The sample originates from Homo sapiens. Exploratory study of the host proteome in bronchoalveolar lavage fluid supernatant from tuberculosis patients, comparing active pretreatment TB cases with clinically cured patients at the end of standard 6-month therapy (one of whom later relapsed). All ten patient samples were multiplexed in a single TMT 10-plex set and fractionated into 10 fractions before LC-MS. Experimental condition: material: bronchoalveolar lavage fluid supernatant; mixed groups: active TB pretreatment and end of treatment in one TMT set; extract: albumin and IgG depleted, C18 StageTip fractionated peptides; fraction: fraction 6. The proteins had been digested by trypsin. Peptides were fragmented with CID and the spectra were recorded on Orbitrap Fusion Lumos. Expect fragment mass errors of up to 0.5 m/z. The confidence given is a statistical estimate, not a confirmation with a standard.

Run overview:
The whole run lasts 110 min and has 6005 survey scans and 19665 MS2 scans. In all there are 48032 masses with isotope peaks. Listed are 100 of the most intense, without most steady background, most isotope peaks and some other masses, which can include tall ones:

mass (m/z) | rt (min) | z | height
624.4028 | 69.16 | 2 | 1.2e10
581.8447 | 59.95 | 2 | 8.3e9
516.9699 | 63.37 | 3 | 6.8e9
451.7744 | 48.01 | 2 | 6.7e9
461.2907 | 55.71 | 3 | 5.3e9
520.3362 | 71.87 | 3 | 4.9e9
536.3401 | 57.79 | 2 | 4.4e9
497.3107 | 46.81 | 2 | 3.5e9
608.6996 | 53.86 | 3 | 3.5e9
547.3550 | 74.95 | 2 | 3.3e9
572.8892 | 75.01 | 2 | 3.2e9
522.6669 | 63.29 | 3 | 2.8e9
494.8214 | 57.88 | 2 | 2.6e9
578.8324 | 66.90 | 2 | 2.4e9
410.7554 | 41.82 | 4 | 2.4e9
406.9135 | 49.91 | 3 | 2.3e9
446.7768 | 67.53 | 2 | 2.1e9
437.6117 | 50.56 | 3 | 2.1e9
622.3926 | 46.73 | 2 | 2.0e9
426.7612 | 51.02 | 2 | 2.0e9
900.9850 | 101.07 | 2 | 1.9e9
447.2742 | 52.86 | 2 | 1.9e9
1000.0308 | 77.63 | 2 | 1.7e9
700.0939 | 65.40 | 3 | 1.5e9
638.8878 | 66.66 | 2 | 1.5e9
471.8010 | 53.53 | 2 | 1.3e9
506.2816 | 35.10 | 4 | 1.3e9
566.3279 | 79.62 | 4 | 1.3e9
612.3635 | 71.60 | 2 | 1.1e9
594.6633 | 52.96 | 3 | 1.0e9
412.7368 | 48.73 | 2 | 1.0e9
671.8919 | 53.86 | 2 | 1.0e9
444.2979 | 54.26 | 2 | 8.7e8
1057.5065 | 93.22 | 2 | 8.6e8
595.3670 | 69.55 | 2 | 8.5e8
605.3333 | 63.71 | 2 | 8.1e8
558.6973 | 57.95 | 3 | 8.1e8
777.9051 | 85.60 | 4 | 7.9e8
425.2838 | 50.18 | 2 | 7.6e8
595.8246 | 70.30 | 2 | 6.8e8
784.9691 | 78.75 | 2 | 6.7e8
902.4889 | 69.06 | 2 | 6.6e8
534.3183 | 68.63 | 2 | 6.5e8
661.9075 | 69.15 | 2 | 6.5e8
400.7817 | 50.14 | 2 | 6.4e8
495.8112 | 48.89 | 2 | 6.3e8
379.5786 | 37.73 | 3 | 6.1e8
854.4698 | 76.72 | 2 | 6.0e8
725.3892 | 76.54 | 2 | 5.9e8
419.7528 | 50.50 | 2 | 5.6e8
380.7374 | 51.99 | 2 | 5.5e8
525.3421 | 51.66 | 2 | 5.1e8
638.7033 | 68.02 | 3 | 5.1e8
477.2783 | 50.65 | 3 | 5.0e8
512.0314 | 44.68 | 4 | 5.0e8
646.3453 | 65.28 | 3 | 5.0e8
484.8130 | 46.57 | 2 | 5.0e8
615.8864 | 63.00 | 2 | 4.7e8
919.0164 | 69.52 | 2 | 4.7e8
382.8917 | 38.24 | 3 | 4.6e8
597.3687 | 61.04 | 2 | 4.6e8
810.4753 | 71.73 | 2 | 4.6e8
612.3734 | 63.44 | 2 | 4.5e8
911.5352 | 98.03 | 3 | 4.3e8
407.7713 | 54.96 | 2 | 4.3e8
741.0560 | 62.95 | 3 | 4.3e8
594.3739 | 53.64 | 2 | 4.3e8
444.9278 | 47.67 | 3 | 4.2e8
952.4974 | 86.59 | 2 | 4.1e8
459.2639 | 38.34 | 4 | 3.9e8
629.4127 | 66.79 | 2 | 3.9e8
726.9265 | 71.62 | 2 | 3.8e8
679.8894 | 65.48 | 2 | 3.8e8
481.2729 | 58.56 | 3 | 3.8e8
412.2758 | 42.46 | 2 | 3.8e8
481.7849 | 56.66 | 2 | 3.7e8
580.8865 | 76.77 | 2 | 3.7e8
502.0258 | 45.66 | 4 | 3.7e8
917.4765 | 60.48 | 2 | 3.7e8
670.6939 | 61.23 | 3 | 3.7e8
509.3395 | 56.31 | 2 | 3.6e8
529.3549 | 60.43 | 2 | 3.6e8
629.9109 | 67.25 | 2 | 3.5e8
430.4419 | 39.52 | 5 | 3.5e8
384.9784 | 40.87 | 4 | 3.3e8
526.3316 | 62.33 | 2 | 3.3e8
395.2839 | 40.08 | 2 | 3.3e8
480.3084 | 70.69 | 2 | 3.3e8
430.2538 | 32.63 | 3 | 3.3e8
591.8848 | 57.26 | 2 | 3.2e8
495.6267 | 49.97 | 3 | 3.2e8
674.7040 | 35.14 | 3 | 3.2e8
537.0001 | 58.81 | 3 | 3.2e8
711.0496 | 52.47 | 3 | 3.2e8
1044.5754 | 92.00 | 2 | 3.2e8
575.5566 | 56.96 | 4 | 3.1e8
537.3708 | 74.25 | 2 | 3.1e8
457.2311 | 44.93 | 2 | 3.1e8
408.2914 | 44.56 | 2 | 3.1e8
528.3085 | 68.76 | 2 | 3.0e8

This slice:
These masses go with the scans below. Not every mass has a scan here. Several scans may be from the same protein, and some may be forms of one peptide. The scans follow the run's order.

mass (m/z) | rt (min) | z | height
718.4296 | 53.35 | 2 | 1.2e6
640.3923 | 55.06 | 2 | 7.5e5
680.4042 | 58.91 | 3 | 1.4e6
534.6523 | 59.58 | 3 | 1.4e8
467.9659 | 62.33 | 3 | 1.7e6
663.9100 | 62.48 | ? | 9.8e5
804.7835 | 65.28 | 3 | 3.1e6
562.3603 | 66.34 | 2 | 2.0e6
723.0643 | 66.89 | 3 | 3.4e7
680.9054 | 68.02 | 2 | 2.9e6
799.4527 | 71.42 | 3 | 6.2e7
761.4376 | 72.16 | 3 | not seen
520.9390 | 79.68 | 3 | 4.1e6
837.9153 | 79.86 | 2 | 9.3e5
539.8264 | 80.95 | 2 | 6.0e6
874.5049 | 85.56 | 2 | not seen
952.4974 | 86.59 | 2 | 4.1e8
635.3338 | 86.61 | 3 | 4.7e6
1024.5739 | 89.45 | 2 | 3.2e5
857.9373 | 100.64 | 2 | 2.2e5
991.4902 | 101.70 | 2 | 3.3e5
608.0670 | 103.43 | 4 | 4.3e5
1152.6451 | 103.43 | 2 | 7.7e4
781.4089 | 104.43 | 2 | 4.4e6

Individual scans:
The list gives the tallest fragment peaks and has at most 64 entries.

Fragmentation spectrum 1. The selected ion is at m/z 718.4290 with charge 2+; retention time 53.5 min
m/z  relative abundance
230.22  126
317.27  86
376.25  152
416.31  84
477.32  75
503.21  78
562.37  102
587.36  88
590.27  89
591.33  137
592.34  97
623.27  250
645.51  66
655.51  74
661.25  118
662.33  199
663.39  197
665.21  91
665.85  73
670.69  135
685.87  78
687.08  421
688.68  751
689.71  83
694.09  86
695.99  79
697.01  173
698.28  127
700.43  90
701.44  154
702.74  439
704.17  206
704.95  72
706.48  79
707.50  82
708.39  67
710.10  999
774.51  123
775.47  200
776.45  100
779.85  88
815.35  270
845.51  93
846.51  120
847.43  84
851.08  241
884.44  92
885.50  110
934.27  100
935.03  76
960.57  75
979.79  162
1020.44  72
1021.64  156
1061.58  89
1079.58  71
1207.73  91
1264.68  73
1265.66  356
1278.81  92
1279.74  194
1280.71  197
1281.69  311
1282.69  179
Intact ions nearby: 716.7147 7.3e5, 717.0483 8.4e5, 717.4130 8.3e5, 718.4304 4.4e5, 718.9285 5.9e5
Sequences that fit:
1) (tmt)-SVSSALANTK(tmt) (very high)
Assigned peaks: b1 = 317.27; y1 = 376.25; b2 = 416.31; y2 = 477.32; b3 = 503.21; a4 = 562.37; b4 = 590.27; y3 = 591.33; y4-NH3 = 645.51; b5 = 661.25; y4 = 662.33; b6 = 774.51; y5 = 775.47; y5 iso1 = 776.45; b7 = 845.51; y6 = 846.51; y6 iso1 = 847.43; y8 = 1020.44

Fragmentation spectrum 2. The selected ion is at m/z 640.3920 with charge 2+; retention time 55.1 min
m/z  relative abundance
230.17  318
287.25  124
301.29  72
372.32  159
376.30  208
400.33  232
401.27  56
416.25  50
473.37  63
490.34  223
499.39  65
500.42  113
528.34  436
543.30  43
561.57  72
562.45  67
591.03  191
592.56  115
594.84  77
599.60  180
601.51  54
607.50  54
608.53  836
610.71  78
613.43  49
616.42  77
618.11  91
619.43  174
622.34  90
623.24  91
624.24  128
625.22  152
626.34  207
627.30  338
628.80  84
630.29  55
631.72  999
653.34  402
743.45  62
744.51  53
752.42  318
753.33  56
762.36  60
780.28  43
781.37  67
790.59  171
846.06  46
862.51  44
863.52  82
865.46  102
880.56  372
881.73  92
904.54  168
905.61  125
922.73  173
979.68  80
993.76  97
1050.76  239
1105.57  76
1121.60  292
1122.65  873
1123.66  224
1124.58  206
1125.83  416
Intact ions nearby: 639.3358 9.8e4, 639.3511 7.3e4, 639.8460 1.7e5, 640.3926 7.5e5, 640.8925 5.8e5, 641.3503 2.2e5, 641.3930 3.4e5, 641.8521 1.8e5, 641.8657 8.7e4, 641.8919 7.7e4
Sequences that fit:
1) (tmt)-GLQVYNK(tmt) (very high)
Assigned peaks: b1 = 287.25; a2 = 372.32; y1 = 376.30; b2 = 400.33; b2 iso1 = 401.27; y2-NH3 = 473.37; y2 = 490.34; a3 = 500.42; b3 = 528.34; b4 = 627.30; parent-H2O^2 = 631.72; y3 = 653.34; y4 = 752.42; y4 iso1 = 753.33; b5 = 790.59; y5-H2O = 862.51; y5-NH3 = 863.52; y5 = 880.56; y5 iso1 = 881.73; b6 = 904.54; b6 iso1 = 905.61; y6 = 993.76

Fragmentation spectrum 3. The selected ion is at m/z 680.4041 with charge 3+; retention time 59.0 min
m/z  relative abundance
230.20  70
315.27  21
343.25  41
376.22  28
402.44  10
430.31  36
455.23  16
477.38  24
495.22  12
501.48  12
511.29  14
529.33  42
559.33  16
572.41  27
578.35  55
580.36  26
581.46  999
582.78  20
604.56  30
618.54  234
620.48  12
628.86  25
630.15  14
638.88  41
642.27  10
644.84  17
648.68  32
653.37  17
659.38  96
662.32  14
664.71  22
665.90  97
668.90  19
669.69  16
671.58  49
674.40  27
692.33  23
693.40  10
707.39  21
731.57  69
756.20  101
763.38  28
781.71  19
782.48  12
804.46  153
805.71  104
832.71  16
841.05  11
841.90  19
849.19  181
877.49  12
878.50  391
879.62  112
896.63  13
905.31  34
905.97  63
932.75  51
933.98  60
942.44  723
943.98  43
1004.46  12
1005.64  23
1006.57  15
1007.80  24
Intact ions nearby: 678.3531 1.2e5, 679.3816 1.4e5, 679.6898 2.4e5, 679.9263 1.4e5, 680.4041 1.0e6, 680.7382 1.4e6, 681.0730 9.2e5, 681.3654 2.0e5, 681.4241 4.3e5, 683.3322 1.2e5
Sequences that fit:
1) (tmt)-LSVYADK(tmt)PETTK(tmt) (very high)
Assigned peaks: a1 = 315.27; b1 = 343.25; y1 = 376.22; b2 = 430.31; y2 = 477.38; b3 = 529.33; y3 = 578.35; y6^2 = 581.46; b7^2 = 618.54; y7^2 = 638.88; b4 = 692.33; b4 iso1 = 693.40; y4 = 707.39; b9^2 = 731.57; y9^2 = 756.20; b5 = 763.38; y5 = 804.46; y10^2 = 805.71; y11^2 = 849.19; b6 = 878.50; b6 iso1 = 879.62

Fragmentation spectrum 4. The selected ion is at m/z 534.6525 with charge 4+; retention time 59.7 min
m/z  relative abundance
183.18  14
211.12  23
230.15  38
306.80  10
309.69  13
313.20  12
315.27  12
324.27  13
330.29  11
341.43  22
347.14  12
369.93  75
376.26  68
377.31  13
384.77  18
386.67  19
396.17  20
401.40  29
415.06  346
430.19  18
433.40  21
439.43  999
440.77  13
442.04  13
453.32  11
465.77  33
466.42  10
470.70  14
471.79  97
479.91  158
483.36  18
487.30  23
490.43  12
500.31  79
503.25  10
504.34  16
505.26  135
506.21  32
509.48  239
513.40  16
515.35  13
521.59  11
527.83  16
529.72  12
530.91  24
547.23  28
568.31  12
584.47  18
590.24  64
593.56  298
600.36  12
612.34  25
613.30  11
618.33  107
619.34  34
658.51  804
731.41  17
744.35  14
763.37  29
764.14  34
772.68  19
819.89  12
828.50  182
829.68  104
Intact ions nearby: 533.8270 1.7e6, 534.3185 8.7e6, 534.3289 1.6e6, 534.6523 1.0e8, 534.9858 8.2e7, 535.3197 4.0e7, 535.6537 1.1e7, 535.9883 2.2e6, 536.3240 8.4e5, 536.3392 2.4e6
Sequences that fit: no confident match

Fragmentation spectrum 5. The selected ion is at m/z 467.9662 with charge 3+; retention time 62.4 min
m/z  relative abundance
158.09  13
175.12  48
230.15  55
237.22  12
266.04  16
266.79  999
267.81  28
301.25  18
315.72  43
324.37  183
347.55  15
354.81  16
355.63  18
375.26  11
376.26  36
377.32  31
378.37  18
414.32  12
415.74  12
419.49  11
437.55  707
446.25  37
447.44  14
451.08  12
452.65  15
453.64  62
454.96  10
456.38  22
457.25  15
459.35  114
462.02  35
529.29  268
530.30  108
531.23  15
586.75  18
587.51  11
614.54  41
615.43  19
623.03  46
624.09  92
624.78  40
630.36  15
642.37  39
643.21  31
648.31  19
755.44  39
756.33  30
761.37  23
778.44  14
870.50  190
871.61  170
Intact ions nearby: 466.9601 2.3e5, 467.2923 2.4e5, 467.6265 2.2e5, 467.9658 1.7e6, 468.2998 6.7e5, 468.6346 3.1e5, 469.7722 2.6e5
Sequences that fit:
1) (tmt)-ALDLIN(deam)K(tmt)R (very high)
Assigned peaks: y1 = 175.12; y2^2 = 266.79; y3^2 or y6-H2O^3 = 324.37; y5^2 = 437.55; parent-H2O^3 = 462.02; b3 = 529.29; b3 iso1 = 530.30; b7^2 = 614.54; b4 = 642.37; b5 = 755.44; b6 = 870.50

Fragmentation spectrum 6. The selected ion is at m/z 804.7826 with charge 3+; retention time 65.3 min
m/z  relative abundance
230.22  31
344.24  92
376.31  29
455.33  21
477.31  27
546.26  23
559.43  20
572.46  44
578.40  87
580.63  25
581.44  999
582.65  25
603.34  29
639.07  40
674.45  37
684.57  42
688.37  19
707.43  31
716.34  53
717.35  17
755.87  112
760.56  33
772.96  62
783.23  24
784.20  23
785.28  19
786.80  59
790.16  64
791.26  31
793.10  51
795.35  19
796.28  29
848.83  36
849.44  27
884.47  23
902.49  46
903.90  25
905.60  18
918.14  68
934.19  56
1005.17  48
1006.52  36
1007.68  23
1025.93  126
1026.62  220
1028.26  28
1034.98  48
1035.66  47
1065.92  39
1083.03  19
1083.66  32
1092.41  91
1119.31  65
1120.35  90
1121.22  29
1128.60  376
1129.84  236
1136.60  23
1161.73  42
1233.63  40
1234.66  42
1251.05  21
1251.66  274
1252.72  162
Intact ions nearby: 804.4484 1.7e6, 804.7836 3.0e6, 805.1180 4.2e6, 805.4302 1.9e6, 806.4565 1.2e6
Relative to scan 3, the neutral mass is about 373.14 Da heavier. Shared peaks include scan 3's y1, y2, y3, y4, y6^2, y7^2 and y9^2. Shifted by that mass, divided by the ion's charge: that scan's b1 to 716.34 (b4 here), b3 to 902.49 (b6 here), b5 to 1136.60 (b8 here), b6 to 1251.66 (b9 here), b9^2 to 918.14 (b12^2 here).
Sequences that fit:
1) (tmt)-NW(ox)GLSVYADK(tmt)PETTK(tmt) (high)
Assigned peaks: b1 = 344.24; y1 = 376.31; y2 = 477.31; b2 = 546.26; y3 = 578.40; y6^2 = 581.44; b3 = 603.34; y7^2 = 639.07; y8^2 = 674.45; y4 = 707.43; b4 = 716.34; b4 iso1 = 717.35; y9^2 = 755.87; b6-H2O = 884.47; b6 = 902.49; b12^2 = 918.14; y13^2 = 934.19; b8 = 1136.60; y6 = 1161.73; b9-H2O = 1233.63; b9-NH3 = 1234.66; b9 = 1251.66; b9 iso1 = 1252.72

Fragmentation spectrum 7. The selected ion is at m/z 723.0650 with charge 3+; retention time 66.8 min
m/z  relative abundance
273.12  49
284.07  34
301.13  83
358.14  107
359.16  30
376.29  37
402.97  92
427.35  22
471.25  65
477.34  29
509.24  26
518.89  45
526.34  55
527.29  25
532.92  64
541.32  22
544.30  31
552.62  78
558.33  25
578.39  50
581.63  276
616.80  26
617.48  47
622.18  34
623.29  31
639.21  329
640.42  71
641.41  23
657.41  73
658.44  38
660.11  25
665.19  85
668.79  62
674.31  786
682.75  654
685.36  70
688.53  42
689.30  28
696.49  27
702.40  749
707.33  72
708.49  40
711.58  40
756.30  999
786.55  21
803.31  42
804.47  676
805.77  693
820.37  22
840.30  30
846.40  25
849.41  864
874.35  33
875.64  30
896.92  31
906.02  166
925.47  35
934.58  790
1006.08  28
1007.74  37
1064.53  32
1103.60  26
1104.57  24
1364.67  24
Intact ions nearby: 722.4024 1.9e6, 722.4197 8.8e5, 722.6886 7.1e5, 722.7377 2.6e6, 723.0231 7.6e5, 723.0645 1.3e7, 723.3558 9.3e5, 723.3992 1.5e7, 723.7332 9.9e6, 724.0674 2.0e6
Against scan 3, this peptide measures about 127.98 Da heavier. The peaks in common include scan 3's y3, y4, y5, y6^2, y7^2, y9^2, y10^2 and y11^2. Moved by the same mass, divided by the ion's charge: that scan's b1 to 471.25 (b4 here), b2 to 558.33 (b5 here), b3 to 657.41 (b6 here), b4 to 820.37 (b7 here), b7^2 to 682.75 (b10^2 here).
Sequences that fit:
1) NWGLSVYADK(tmt)PETTK(tmt) (very high)
Assigned peaks: a2 = 273.12; b2-NH3 = 284.07; b2 = 301.13; b3 = 358.14; b3 iso1 = 359.16; y1 = 376.29; y5^2 = 402.97; b4 = 471.25; y2 = 477.34; b5-NH3 = 541.32; b5 = 558.33; y3 = 578.39; y6^2 = 581.63; y7^2 = 639.21; b6 = 657.41; b6 iso1 = 658.44; y8^2 = 674.31; b10^2 = 682.75; y4 = 707.33; y4 iso1 = 708.49; y9^2 = 756.30; y5 = 804.47; y10^2 = 805.77; b7 = 820.37; y11^2 = 849.41

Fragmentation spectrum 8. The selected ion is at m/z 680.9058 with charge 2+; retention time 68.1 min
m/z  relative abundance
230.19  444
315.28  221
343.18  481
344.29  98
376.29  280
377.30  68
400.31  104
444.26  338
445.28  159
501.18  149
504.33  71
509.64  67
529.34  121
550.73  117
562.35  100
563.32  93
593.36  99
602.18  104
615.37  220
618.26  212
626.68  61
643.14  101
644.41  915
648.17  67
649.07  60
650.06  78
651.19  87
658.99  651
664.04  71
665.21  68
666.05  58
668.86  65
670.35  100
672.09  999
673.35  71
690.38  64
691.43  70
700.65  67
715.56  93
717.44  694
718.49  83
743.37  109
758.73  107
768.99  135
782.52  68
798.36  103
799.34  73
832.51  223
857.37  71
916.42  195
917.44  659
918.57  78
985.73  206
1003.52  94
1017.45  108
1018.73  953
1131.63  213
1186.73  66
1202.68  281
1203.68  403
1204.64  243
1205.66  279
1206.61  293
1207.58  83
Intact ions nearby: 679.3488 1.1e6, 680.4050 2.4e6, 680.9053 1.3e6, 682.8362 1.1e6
Sequences that fit:
1) (tmt)-IWDVNQK(tmt) (moderate)
Assigned peaks: a1 = 315.28; b1 = 343.18; y1 = 376.29; y1 iso1 = 377.30; y2 = 504.33; b2 = 529.34; y3 = 618.26; b3 = 644.41; parent-H2O^2 = 672.09; y4 = 717.44; y4 iso1 = 718.49; b4 = 743.37; y5 = 832.51; b5 = 857.37; b6 = 985.73; y6 = 1018.73

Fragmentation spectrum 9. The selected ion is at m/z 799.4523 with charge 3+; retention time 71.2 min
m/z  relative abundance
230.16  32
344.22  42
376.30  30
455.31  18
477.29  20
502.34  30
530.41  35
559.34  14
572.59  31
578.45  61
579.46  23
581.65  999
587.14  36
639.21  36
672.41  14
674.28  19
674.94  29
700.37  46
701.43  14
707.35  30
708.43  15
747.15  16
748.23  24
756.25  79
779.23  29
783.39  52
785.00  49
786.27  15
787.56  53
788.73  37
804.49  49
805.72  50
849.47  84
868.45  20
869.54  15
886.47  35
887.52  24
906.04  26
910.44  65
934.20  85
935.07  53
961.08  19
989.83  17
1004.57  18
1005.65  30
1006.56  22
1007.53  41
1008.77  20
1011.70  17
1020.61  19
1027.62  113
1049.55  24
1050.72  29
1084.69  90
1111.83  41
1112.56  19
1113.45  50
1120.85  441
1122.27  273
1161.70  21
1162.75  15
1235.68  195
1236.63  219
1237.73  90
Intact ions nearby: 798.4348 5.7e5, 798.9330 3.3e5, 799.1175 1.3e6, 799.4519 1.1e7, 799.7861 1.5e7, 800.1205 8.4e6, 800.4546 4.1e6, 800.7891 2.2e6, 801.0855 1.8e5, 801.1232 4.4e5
Relative to scan 7, this peptide measures about 229.16 Da heavier. The peaks in common include scan 7's y1, y2, y3, y4, y5, y6^2, y10^2 and y11^2. Moved by the same mass: that scan's b2 to 530.41, b4 to 700.37, b6 to 886.47, b7 to 1049.55.
Sequences that fit:
1) (tmt)-NWGLSVYADK(tmt)PETTK(tmt) (very high)
Assigned peaks: b1 = 344.22; y1 = 376.30; y2 = 477.29; a2 = 502.34; b2 = 530.41; y3 = 578.45; y3 iso1 = 579.46; y6^2 = 581.65; b4 = 700.37; b4 iso1 = 701.43; y4 = 707.35; y4 iso1 = 708.43; y5 = 804.49; y10^2 = 805.72; y11^2 = 849.47; b6 = 886.47; b6 iso1 = 887.52; y13^2 = 934.20; b7 = 1049.55; b8 = 1120.85; y6 = 1161.70; y6 iso1 = 1162.75; b9 = 1235.68

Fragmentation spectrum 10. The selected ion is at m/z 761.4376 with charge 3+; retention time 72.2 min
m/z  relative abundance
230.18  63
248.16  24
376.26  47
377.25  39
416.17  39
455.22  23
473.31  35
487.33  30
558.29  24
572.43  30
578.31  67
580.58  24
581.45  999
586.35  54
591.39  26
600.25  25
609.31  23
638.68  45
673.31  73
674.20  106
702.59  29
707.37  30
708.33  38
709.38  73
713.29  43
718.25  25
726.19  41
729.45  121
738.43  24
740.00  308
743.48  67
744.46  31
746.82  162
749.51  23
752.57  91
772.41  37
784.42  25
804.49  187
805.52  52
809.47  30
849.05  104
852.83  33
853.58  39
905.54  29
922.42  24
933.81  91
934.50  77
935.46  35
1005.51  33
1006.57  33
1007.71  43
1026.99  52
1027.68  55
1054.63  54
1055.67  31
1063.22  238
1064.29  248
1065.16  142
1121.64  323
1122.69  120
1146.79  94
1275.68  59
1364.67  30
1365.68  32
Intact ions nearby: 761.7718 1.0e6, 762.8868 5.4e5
Compared with scan 9, the neutral mass is about 114.04 Da lighter. Shared peaks include that scan's y1, y3, y4, y5, y6^2, y11^2 and y13^2. Shifted by that mass: that scan's b2 to 416.17 (b1 here), b4 to 586.35 (b3 here), b6 to 772.41 (b5 here), b8 to 1006.57 (b7 here), b9 to 1121.64 (b8 here).
Sequences that fit:
1) (tmt)-WGLSVYADK(tmt)PETTK(tmt) (very high)
Assigned peaks: y1 = 376.26; b1 = 416.17; b2-H2O = 455.22; b2 = 473.31; a3 = 558.29; y3 = 578.31; y6^2 = 581.45; b3 = 586.35; b4 = 673.31; y8^2 = 674.20; y4 = 707.37; b9^2 = 740.00; y9-H2O^2 = 746.82; b5 = 772.41; y5 = 804.49; y11^2 = 849.05; y12^2 = 905.54; y13^2 = 933.81; b7 = 1006.57; b8 = 1121.64; b8 iso1 = 1122.69

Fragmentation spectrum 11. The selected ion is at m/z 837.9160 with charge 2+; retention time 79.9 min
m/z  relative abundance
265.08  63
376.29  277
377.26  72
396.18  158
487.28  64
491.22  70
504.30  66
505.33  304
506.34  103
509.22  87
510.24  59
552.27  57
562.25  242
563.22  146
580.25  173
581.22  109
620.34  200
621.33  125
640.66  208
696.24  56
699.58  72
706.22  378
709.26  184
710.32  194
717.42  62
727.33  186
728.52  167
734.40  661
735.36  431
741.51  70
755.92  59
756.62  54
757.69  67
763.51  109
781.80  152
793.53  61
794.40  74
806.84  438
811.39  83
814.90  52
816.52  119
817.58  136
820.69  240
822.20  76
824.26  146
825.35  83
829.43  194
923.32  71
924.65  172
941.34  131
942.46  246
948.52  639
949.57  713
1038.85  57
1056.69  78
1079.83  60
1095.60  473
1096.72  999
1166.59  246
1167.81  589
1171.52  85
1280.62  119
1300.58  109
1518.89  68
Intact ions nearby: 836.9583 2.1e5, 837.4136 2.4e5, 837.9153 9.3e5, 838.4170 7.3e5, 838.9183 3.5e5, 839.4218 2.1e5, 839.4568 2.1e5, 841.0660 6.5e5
Sequences that fit:
1) TYMLAFDVNDEK(tmt) (very high)
Assigned peaks: b2 = 265.08; y1 = 376.29; y1 iso1 = 377.26; b3 = 396.18; y2-H2O = 487.28; b4-H2O = 491.22; y2 = 505.33; y2 iso1 = 506.34; b4 = 509.22; a5 = 552.27; b5-H2O = 562.25; b5 = 580.25; y3 = 620.34; y9^2 = 640.66; y10^2 = 706.22; b6-H2O = 709.26; y4-NH3 = 717.42; b6 = 727.33; y4 = 734.40; y5-NH3 = 816.52; b8-H2O = 923.32; b8 = 941.34; y6 = 948.52; y7 = 1095.60; y8 = 1166.59

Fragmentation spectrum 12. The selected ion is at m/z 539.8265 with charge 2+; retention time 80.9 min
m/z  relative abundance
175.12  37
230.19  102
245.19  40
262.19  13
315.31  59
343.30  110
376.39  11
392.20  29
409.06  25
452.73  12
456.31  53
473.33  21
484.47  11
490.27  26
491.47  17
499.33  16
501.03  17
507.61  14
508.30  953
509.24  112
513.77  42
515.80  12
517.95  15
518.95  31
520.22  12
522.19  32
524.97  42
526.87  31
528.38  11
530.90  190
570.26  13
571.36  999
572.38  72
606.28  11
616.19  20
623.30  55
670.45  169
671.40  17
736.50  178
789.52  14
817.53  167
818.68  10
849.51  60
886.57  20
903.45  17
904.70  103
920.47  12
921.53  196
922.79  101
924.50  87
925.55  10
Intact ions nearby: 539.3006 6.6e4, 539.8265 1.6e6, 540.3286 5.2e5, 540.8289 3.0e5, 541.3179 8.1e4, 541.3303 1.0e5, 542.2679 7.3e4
Sequences that fit:
1) (tmt)-IIDVFSR (very high)
Assigned peaks: y1 = 175.12; y2-NH3 = 245.19; y2 = 262.19; a1 = 315.31; b1 = 343.30; y3-NH3 = 392.20; b2 = 456.31; y4-H2O = 490.27; y4 = 508.30; y4 iso1 = 509.24; parent-H2O^2 = 530.90; b3 = 571.36; b3 iso1 = 572.38; y5 = 623.30; b4 = 670.45; b4 iso1 = 671.40; y6 = 736.50; b5 = 817.53; b5 iso1 = 818.68; b6-H2O = 886.57; b6 = 904.70

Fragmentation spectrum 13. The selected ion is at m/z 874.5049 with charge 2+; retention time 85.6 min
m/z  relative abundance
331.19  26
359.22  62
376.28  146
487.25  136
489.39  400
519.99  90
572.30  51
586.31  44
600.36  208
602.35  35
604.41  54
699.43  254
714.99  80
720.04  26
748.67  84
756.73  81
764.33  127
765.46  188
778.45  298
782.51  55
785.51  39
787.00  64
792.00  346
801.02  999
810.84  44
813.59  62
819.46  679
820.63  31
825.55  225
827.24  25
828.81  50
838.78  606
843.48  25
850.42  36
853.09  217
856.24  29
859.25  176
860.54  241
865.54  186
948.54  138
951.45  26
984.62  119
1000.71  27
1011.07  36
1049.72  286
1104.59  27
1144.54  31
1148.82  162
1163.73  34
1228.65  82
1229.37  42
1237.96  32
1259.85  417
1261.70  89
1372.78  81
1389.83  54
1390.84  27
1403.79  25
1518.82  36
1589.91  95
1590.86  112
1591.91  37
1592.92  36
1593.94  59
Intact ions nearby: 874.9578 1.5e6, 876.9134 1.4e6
Sequences that fit:
1) (tmt)-EQLVTALC(cam)DIK(tmt) (very high)
Assigned peaks: a1 = 331.19; y1 = 376.28; b2 = 487.25; y2 = 489.39; a3 = 572.30; y3-H2O = 586.31; b3 = 600.36; y3 = 604.41; b4 = 699.43; y4 = 764.33; b5-H2O = 782.51; a6 = 843.48; y5-NH3 = 860.54; parent-H2O^2 = 865.54; y6 = 948.54; b7 = 984.62; y7 = 1049.72; b8 = 1144.54; y8 = 1148.82; b9 = 1259.85; y9 = 1261.70; b10 = 1372.78; y10 = 1389.83; y10 iso1 = 1390.84

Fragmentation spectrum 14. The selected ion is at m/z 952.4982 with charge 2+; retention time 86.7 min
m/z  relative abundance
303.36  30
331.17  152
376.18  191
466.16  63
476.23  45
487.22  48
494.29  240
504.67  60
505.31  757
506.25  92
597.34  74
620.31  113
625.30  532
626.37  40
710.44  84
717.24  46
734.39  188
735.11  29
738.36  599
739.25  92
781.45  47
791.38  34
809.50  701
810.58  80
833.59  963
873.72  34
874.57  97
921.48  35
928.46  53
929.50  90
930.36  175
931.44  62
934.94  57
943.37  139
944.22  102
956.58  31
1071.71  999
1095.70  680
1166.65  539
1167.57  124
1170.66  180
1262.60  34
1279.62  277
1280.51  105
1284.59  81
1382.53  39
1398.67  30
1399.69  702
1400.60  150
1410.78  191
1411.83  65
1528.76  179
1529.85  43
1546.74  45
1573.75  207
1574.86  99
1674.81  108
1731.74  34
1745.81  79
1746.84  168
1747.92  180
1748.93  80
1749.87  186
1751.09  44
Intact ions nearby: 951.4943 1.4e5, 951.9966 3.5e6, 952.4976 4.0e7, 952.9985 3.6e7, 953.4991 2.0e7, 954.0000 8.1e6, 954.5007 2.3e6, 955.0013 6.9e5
Relative to scan 11, the neutral mass is about 229.16 Da heavier. Shared peaks include scan 11's y1, y2, y3, y4, y7 and y8. Moved by the same mass: scan 11's b2 to 494.29, b3 to 625.30, b4 to 738.36, b5 to 809.50, b6 to 956.58.
Sequences that fit:
1) (tmt)-TYMLAFDVNDEK(tmt) (very high)
Assigned peaks: a1 = 303.36; b1 = 331.17; y1 = 376.18; b2-H2O = 476.23; b2 = 494.29; y2 = 505.31; y2 iso1 = 506.25; a3 = 597.34; y3 = 620.31; b3 = 625.30; b3 iso1 = 626.37; a4 = 710.44; y4 = 734.39; b4 = 738.36; b4 iso1 = 739.25; a5 = 781.45; b5-H2O = 791.38; b5 = 809.50; b5 iso1 = 810.58; y5 = 833.59; a6 = 928.46; parent-H2O^2 = 943.37; b6 = 956.58; b7 = 1071.71; y7 = 1095.70; y8 = 1166.65; y8 iso1 = 1167.57; b8 = 1170.66; y9-NH3 = 1262.60; y9 = 1279.62; y9 iso1 = 1280.51; b9 = 1284.59; b10-NH3 = 1382.53; b10 = 1399.69; b10 iso1 = 1400.60; y10 = 1410.78; y10 iso1 = 1411.83; b11 = 1528.76; b11 iso1 = 1529.85; y11 = 1573.75; y11 iso1 = 1574.86

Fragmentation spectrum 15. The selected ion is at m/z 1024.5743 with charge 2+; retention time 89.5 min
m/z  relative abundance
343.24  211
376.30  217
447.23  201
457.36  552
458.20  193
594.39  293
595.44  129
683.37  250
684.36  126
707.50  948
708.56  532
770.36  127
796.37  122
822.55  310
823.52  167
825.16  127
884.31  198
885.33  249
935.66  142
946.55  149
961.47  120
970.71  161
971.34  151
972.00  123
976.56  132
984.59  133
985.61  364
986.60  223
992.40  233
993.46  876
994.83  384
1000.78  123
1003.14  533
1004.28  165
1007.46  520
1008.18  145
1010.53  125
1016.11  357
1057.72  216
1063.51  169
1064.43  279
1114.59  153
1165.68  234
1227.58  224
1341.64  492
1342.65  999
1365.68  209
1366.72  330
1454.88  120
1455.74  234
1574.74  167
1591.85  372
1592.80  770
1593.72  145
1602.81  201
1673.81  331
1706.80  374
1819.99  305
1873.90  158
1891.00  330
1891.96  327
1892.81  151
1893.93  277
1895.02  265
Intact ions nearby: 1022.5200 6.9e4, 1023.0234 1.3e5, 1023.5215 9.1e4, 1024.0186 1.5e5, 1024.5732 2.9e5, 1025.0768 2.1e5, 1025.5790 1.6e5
Sequences that fit:
1) (tmt)-LNPESNTAGLDIFAK(tmt) (very high)
Assigned peaks: b1 = 343.24; y1 = 376.30; y2 = 447.23; b2 = 457.36; b2 iso1 = 458.20; y3 = 594.39; y3 iso1 = 595.44; b4 = 683.37; b4 iso1 = 684.36; y4 = 707.50; y4 iso1 = 708.56; b5 = 770.36; y13^2 = 796.37; y5 = 822.55; y5 iso1 = 823.52; y6 = 935.66; b7 = 985.61; b7 iso1 = 986.60; y8 = 1063.51; b11 = 1341.64; y11 = 1365.68; b12 = 1454.88; y13 = 1591.85

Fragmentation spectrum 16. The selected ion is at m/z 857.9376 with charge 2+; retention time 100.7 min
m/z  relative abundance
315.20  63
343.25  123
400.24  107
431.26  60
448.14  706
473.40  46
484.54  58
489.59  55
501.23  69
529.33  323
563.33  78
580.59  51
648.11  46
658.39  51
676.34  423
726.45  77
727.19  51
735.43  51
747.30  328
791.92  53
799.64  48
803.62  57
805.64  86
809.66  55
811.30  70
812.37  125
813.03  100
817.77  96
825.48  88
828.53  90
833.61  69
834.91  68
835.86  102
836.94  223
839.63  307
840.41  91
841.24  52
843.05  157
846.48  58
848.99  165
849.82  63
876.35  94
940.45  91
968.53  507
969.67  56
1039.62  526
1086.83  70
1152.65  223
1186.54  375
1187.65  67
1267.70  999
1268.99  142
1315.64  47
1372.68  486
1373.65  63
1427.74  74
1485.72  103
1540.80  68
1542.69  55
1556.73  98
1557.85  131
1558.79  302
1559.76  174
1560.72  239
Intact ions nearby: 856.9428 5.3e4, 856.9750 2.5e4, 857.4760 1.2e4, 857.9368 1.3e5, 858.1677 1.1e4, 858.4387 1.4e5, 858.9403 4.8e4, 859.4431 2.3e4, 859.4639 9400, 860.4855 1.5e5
Sequences that fit:
1) (tmt)-LGEFYEALDC(cam)LR (very high)
Assigned peaks: a1 = 315.20; b1 = 343.25; b2 = 400.24; y3-NH3 = 431.26; y3 = 448.14; a3 = 501.23; b3 = 529.33; y4 = 563.33; y5 = 676.34; y6 = 747.30; b5 = 839.63; parent-H2O^2 = 848.99; y7 = 876.35; b6 = 968.53; b6 iso1 = 969.67; y8 or b7 = 1039.62; b8 = 1152.65; y9 = 1186.54; y9 iso1 = 1187.65; b9 = 1267.70; y10 = 1315.64; y11 = 1372.68; y11 iso1 = 1373.65; b10 = 1427.74; b11 = 1540.80

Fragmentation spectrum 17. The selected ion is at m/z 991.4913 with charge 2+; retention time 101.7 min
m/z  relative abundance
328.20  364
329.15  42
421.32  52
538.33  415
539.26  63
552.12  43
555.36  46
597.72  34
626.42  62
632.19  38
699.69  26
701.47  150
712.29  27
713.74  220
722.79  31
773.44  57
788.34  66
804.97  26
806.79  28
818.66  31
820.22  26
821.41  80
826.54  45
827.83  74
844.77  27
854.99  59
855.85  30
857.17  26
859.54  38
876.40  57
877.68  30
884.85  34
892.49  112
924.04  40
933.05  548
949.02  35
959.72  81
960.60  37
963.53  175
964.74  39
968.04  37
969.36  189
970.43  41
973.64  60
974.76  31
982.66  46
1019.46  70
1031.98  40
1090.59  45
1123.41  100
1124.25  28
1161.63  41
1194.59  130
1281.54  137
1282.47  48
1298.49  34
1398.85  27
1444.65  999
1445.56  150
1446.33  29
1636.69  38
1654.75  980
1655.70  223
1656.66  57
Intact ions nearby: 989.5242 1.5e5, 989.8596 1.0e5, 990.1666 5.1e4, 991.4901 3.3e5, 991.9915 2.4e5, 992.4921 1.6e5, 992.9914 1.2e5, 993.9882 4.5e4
Sequences that fit:
1) (tmt)-NM(ox)C(cam)GLAAC(cam)ASYPIPLV (very high)
Assigned peaks: y3 = 328.20; y5 = 538.33; y5 iso1 = 539.26; y6 = 701.47; y7 = 788.34; b5 = 821.41; y8 = 859.54; b6 = 892.49; b7 = 963.53; parent-H2O^2 = 982.66; y9 = 1019.46; y10 = 1090.59; b8 = 1123.41; b8 iso1 = 1124.25; y11 = 1161.63; b9 = 1194.59; b10 = 1281.54; b10 iso1 = 1282.47; b11 = 1444.65; b11 iso1 = 1445.56; b13-H2O = 1636.69; b13 = 1654.75; b13 iso1 = 1655.70

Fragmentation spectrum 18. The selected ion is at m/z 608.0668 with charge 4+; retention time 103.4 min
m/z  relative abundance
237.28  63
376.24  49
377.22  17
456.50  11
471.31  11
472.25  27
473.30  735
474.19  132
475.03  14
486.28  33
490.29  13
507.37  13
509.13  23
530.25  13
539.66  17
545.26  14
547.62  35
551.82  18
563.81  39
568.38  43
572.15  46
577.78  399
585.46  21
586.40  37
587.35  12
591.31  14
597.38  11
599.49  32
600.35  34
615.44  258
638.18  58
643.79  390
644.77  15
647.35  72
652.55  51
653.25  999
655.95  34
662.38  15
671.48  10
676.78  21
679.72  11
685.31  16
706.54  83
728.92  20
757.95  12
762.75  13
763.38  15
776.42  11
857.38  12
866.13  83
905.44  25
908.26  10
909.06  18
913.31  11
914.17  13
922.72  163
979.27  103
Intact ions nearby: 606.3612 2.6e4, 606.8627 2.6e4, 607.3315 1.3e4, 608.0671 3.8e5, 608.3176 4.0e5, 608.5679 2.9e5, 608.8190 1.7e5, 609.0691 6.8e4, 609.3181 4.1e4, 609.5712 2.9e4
Sequences that fit:
1) (tmt)-FLDGNELTLADC(cam)NLLPK(tmt) plus a calcium ion in place of two protons (+37.947 Da), site not determined (high)
Assigned peaks: y2^2 = 237.28; y1 = 376.24; b2-H2O = 472.25; y2 = 473.30; y2 iso1 = 474.19; y7^2 = 563.81; y3-H2O = 568.38; y3 = 586.40; y3 iso1 = 587.35; y8^2 = 599.49; b10-H2O^2 = 643.79; b10^2 = 652.55; y9^2 = 655.95; y10^2 = 706.54; b13^2 = 866.13; b6 = 905.44; b14^2 = 922.72; b15^2 = 979.27

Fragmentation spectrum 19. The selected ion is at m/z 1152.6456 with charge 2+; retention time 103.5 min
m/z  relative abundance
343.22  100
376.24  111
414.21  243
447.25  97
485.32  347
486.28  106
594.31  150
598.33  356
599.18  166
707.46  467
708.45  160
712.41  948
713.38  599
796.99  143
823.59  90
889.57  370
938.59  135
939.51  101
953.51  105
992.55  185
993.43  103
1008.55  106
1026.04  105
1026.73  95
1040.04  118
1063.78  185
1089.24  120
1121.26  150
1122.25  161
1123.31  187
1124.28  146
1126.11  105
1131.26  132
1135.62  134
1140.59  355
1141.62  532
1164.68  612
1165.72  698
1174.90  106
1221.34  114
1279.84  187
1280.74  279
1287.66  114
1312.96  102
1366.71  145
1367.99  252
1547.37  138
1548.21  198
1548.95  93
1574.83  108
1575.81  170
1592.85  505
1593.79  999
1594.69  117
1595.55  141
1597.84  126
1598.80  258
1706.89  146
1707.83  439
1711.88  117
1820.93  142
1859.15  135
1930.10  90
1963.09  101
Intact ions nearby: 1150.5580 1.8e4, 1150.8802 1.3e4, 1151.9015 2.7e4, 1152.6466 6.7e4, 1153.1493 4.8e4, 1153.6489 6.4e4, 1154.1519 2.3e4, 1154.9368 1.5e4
Compared with scan 15, this peptide measures about 256.14 Da heavier. Shared peaks include scan 15's b1, y1, y2, y3, y4 and y8. Moved by the same mass: scan 15's b11 to 1597.84 (b14 here).
Sequences that fit:
1) (tmt)-LAALNPESN(deam)TAGLDIFAK(tmt) (very high)
Assigned peaks: b1 = 343.22; y1 = 376.24; b2 = 414.21; y2 = 447.25; b3 = 485.32; b3 iso1 = 486.28; y3 = 594.31; b4 = 598.33; b4 iso1 = 599.18; y4 = 707.46; y4 iso1 = 708.45; b5 = 712.41; y13^2 = 796.99; b7 = 938.59; b7 iso1 = 939.51; y7 = 992.55; y7 iso1 = 993.43; b8-NH3 = 1008.55; y8 = 1063.78; b9 = 1140.59; y9 = 1164.68; y10 = 1279.84; y11 = 1366.71; y13-H2O = 1574.83; y13-NH3 = 1575.81; y13 = 1592.85; b14 = 1597.84; y14 = 1706.89

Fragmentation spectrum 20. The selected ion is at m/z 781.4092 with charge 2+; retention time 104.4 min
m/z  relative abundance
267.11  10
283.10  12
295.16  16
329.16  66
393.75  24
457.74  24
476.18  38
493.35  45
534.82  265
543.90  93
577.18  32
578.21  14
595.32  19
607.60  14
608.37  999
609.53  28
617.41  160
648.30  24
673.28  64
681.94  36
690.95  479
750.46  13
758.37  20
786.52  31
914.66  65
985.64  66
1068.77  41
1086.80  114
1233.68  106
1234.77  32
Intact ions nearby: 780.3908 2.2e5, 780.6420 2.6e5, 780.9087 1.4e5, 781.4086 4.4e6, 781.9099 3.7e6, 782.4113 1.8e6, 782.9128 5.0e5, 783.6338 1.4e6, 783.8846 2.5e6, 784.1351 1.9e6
Sequences that fit:
1) (tmt)-SVQEIQATFFY (very high)
Assigned peaks: y2 = 329.16; y3 = 476.18; y4 = 577.18; y4 iso1 = 578.21; y5 = 648.30; b4 = 673.28; b5 = 786.52; b6 = 914.66; b7 = 985.64; b8-H2O = 1068.77; b8 = 1086.80; b9 = 1233.68; b9 iso1 = 1234.77

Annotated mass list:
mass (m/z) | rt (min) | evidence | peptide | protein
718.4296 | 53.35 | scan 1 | (tmt)-SVSSALANTK(tmt) | HRG
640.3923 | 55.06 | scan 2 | (tmt)-GLQVYNK(tmt) | CD59
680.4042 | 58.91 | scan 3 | (tmt)-LSVYADK(tmt)PETTK(tmt) | ORM1
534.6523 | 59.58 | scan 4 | unlabelled | -
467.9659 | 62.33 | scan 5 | (tmt)-ALDLIN(deam)K(tmt)R | HRG
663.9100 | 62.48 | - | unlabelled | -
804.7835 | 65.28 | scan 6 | (tmt)-NW(ox)GLSVYADK(tmt)PETTK(tmt) | ORM1
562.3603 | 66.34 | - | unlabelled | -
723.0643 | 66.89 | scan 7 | NWGLSVYADK(tmt)PETTK(tmt) | ORM1
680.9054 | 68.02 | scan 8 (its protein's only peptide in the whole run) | (tmt)-IWDVNQK(tmt) (uncertain) | IL1RN, if the peptide is right (rests on one peptide)
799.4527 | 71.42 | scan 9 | (tmt)-NWGLSVYADK(tmt)PETTK(tmt) | ORM1
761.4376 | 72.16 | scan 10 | (tmt)-WGLSVYADK(tmt)PETTK(tmt) | ORM1
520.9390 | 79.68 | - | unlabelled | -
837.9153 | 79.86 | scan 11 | TYMLAFDVNDEK(tmt) | ORM1
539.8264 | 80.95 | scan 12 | (tmt)-IIDVFSR | S100P
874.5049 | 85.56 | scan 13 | (tmt)-EQLVTALC(cam)DIK(tmt) | PSMA4
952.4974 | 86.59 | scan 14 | (tmt)-TYMLAFDVNDEK(tmt) | ORM1
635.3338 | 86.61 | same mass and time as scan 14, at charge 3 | (tmt)-TYMLAFDVNDEK(tmt) | ORM1
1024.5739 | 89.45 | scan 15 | (tmt)-LNPESNTAGLDIFAK(tmt) | CLIC1
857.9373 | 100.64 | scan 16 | (tmt)-LGEFYEALDC(cam)LR | ORM1
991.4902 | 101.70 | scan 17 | (tmt)-NM(ox)C(cam)GLAAC(cam)ASYPIPLV | CTSH
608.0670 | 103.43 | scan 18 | (tmt)-FLDGNELTLADC(cam)NLLPK(tmt) with a calcium ion in place of two protons (+37.947 Da) (unlocalised) | CLIC1
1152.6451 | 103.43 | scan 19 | (tmt)-LAALNPESN(deam)TAGLDIFAK(tmt) | CLIC1
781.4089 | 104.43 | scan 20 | (tmt)-SVQEIQATFFY | ORM1 (or a close relative)

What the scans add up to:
- Scans 1 and 5: 2 peptides of Histidine-rich glycoprotein (HRG, P04196). These scans cover residues 34-41 and 130-139 of its 525 residues.
- Scans 3, 6, 7, 9, 10, 11, 14, 16 and 20: 6 peptides of Alpha-1-acid glycoprotein 1 (ORM1, P02763). These scans cover residues 58-68, 127-153 and 156-167 of its 201 residues. 1 of the peptides could also come from a close relative.
- Scans 15, 18 and 19: 3 peptides of Chloride intracellular channel protein 1 (CLIC1, O00299). These scans cover residues 96-113 and 167-183 of its 241 residues.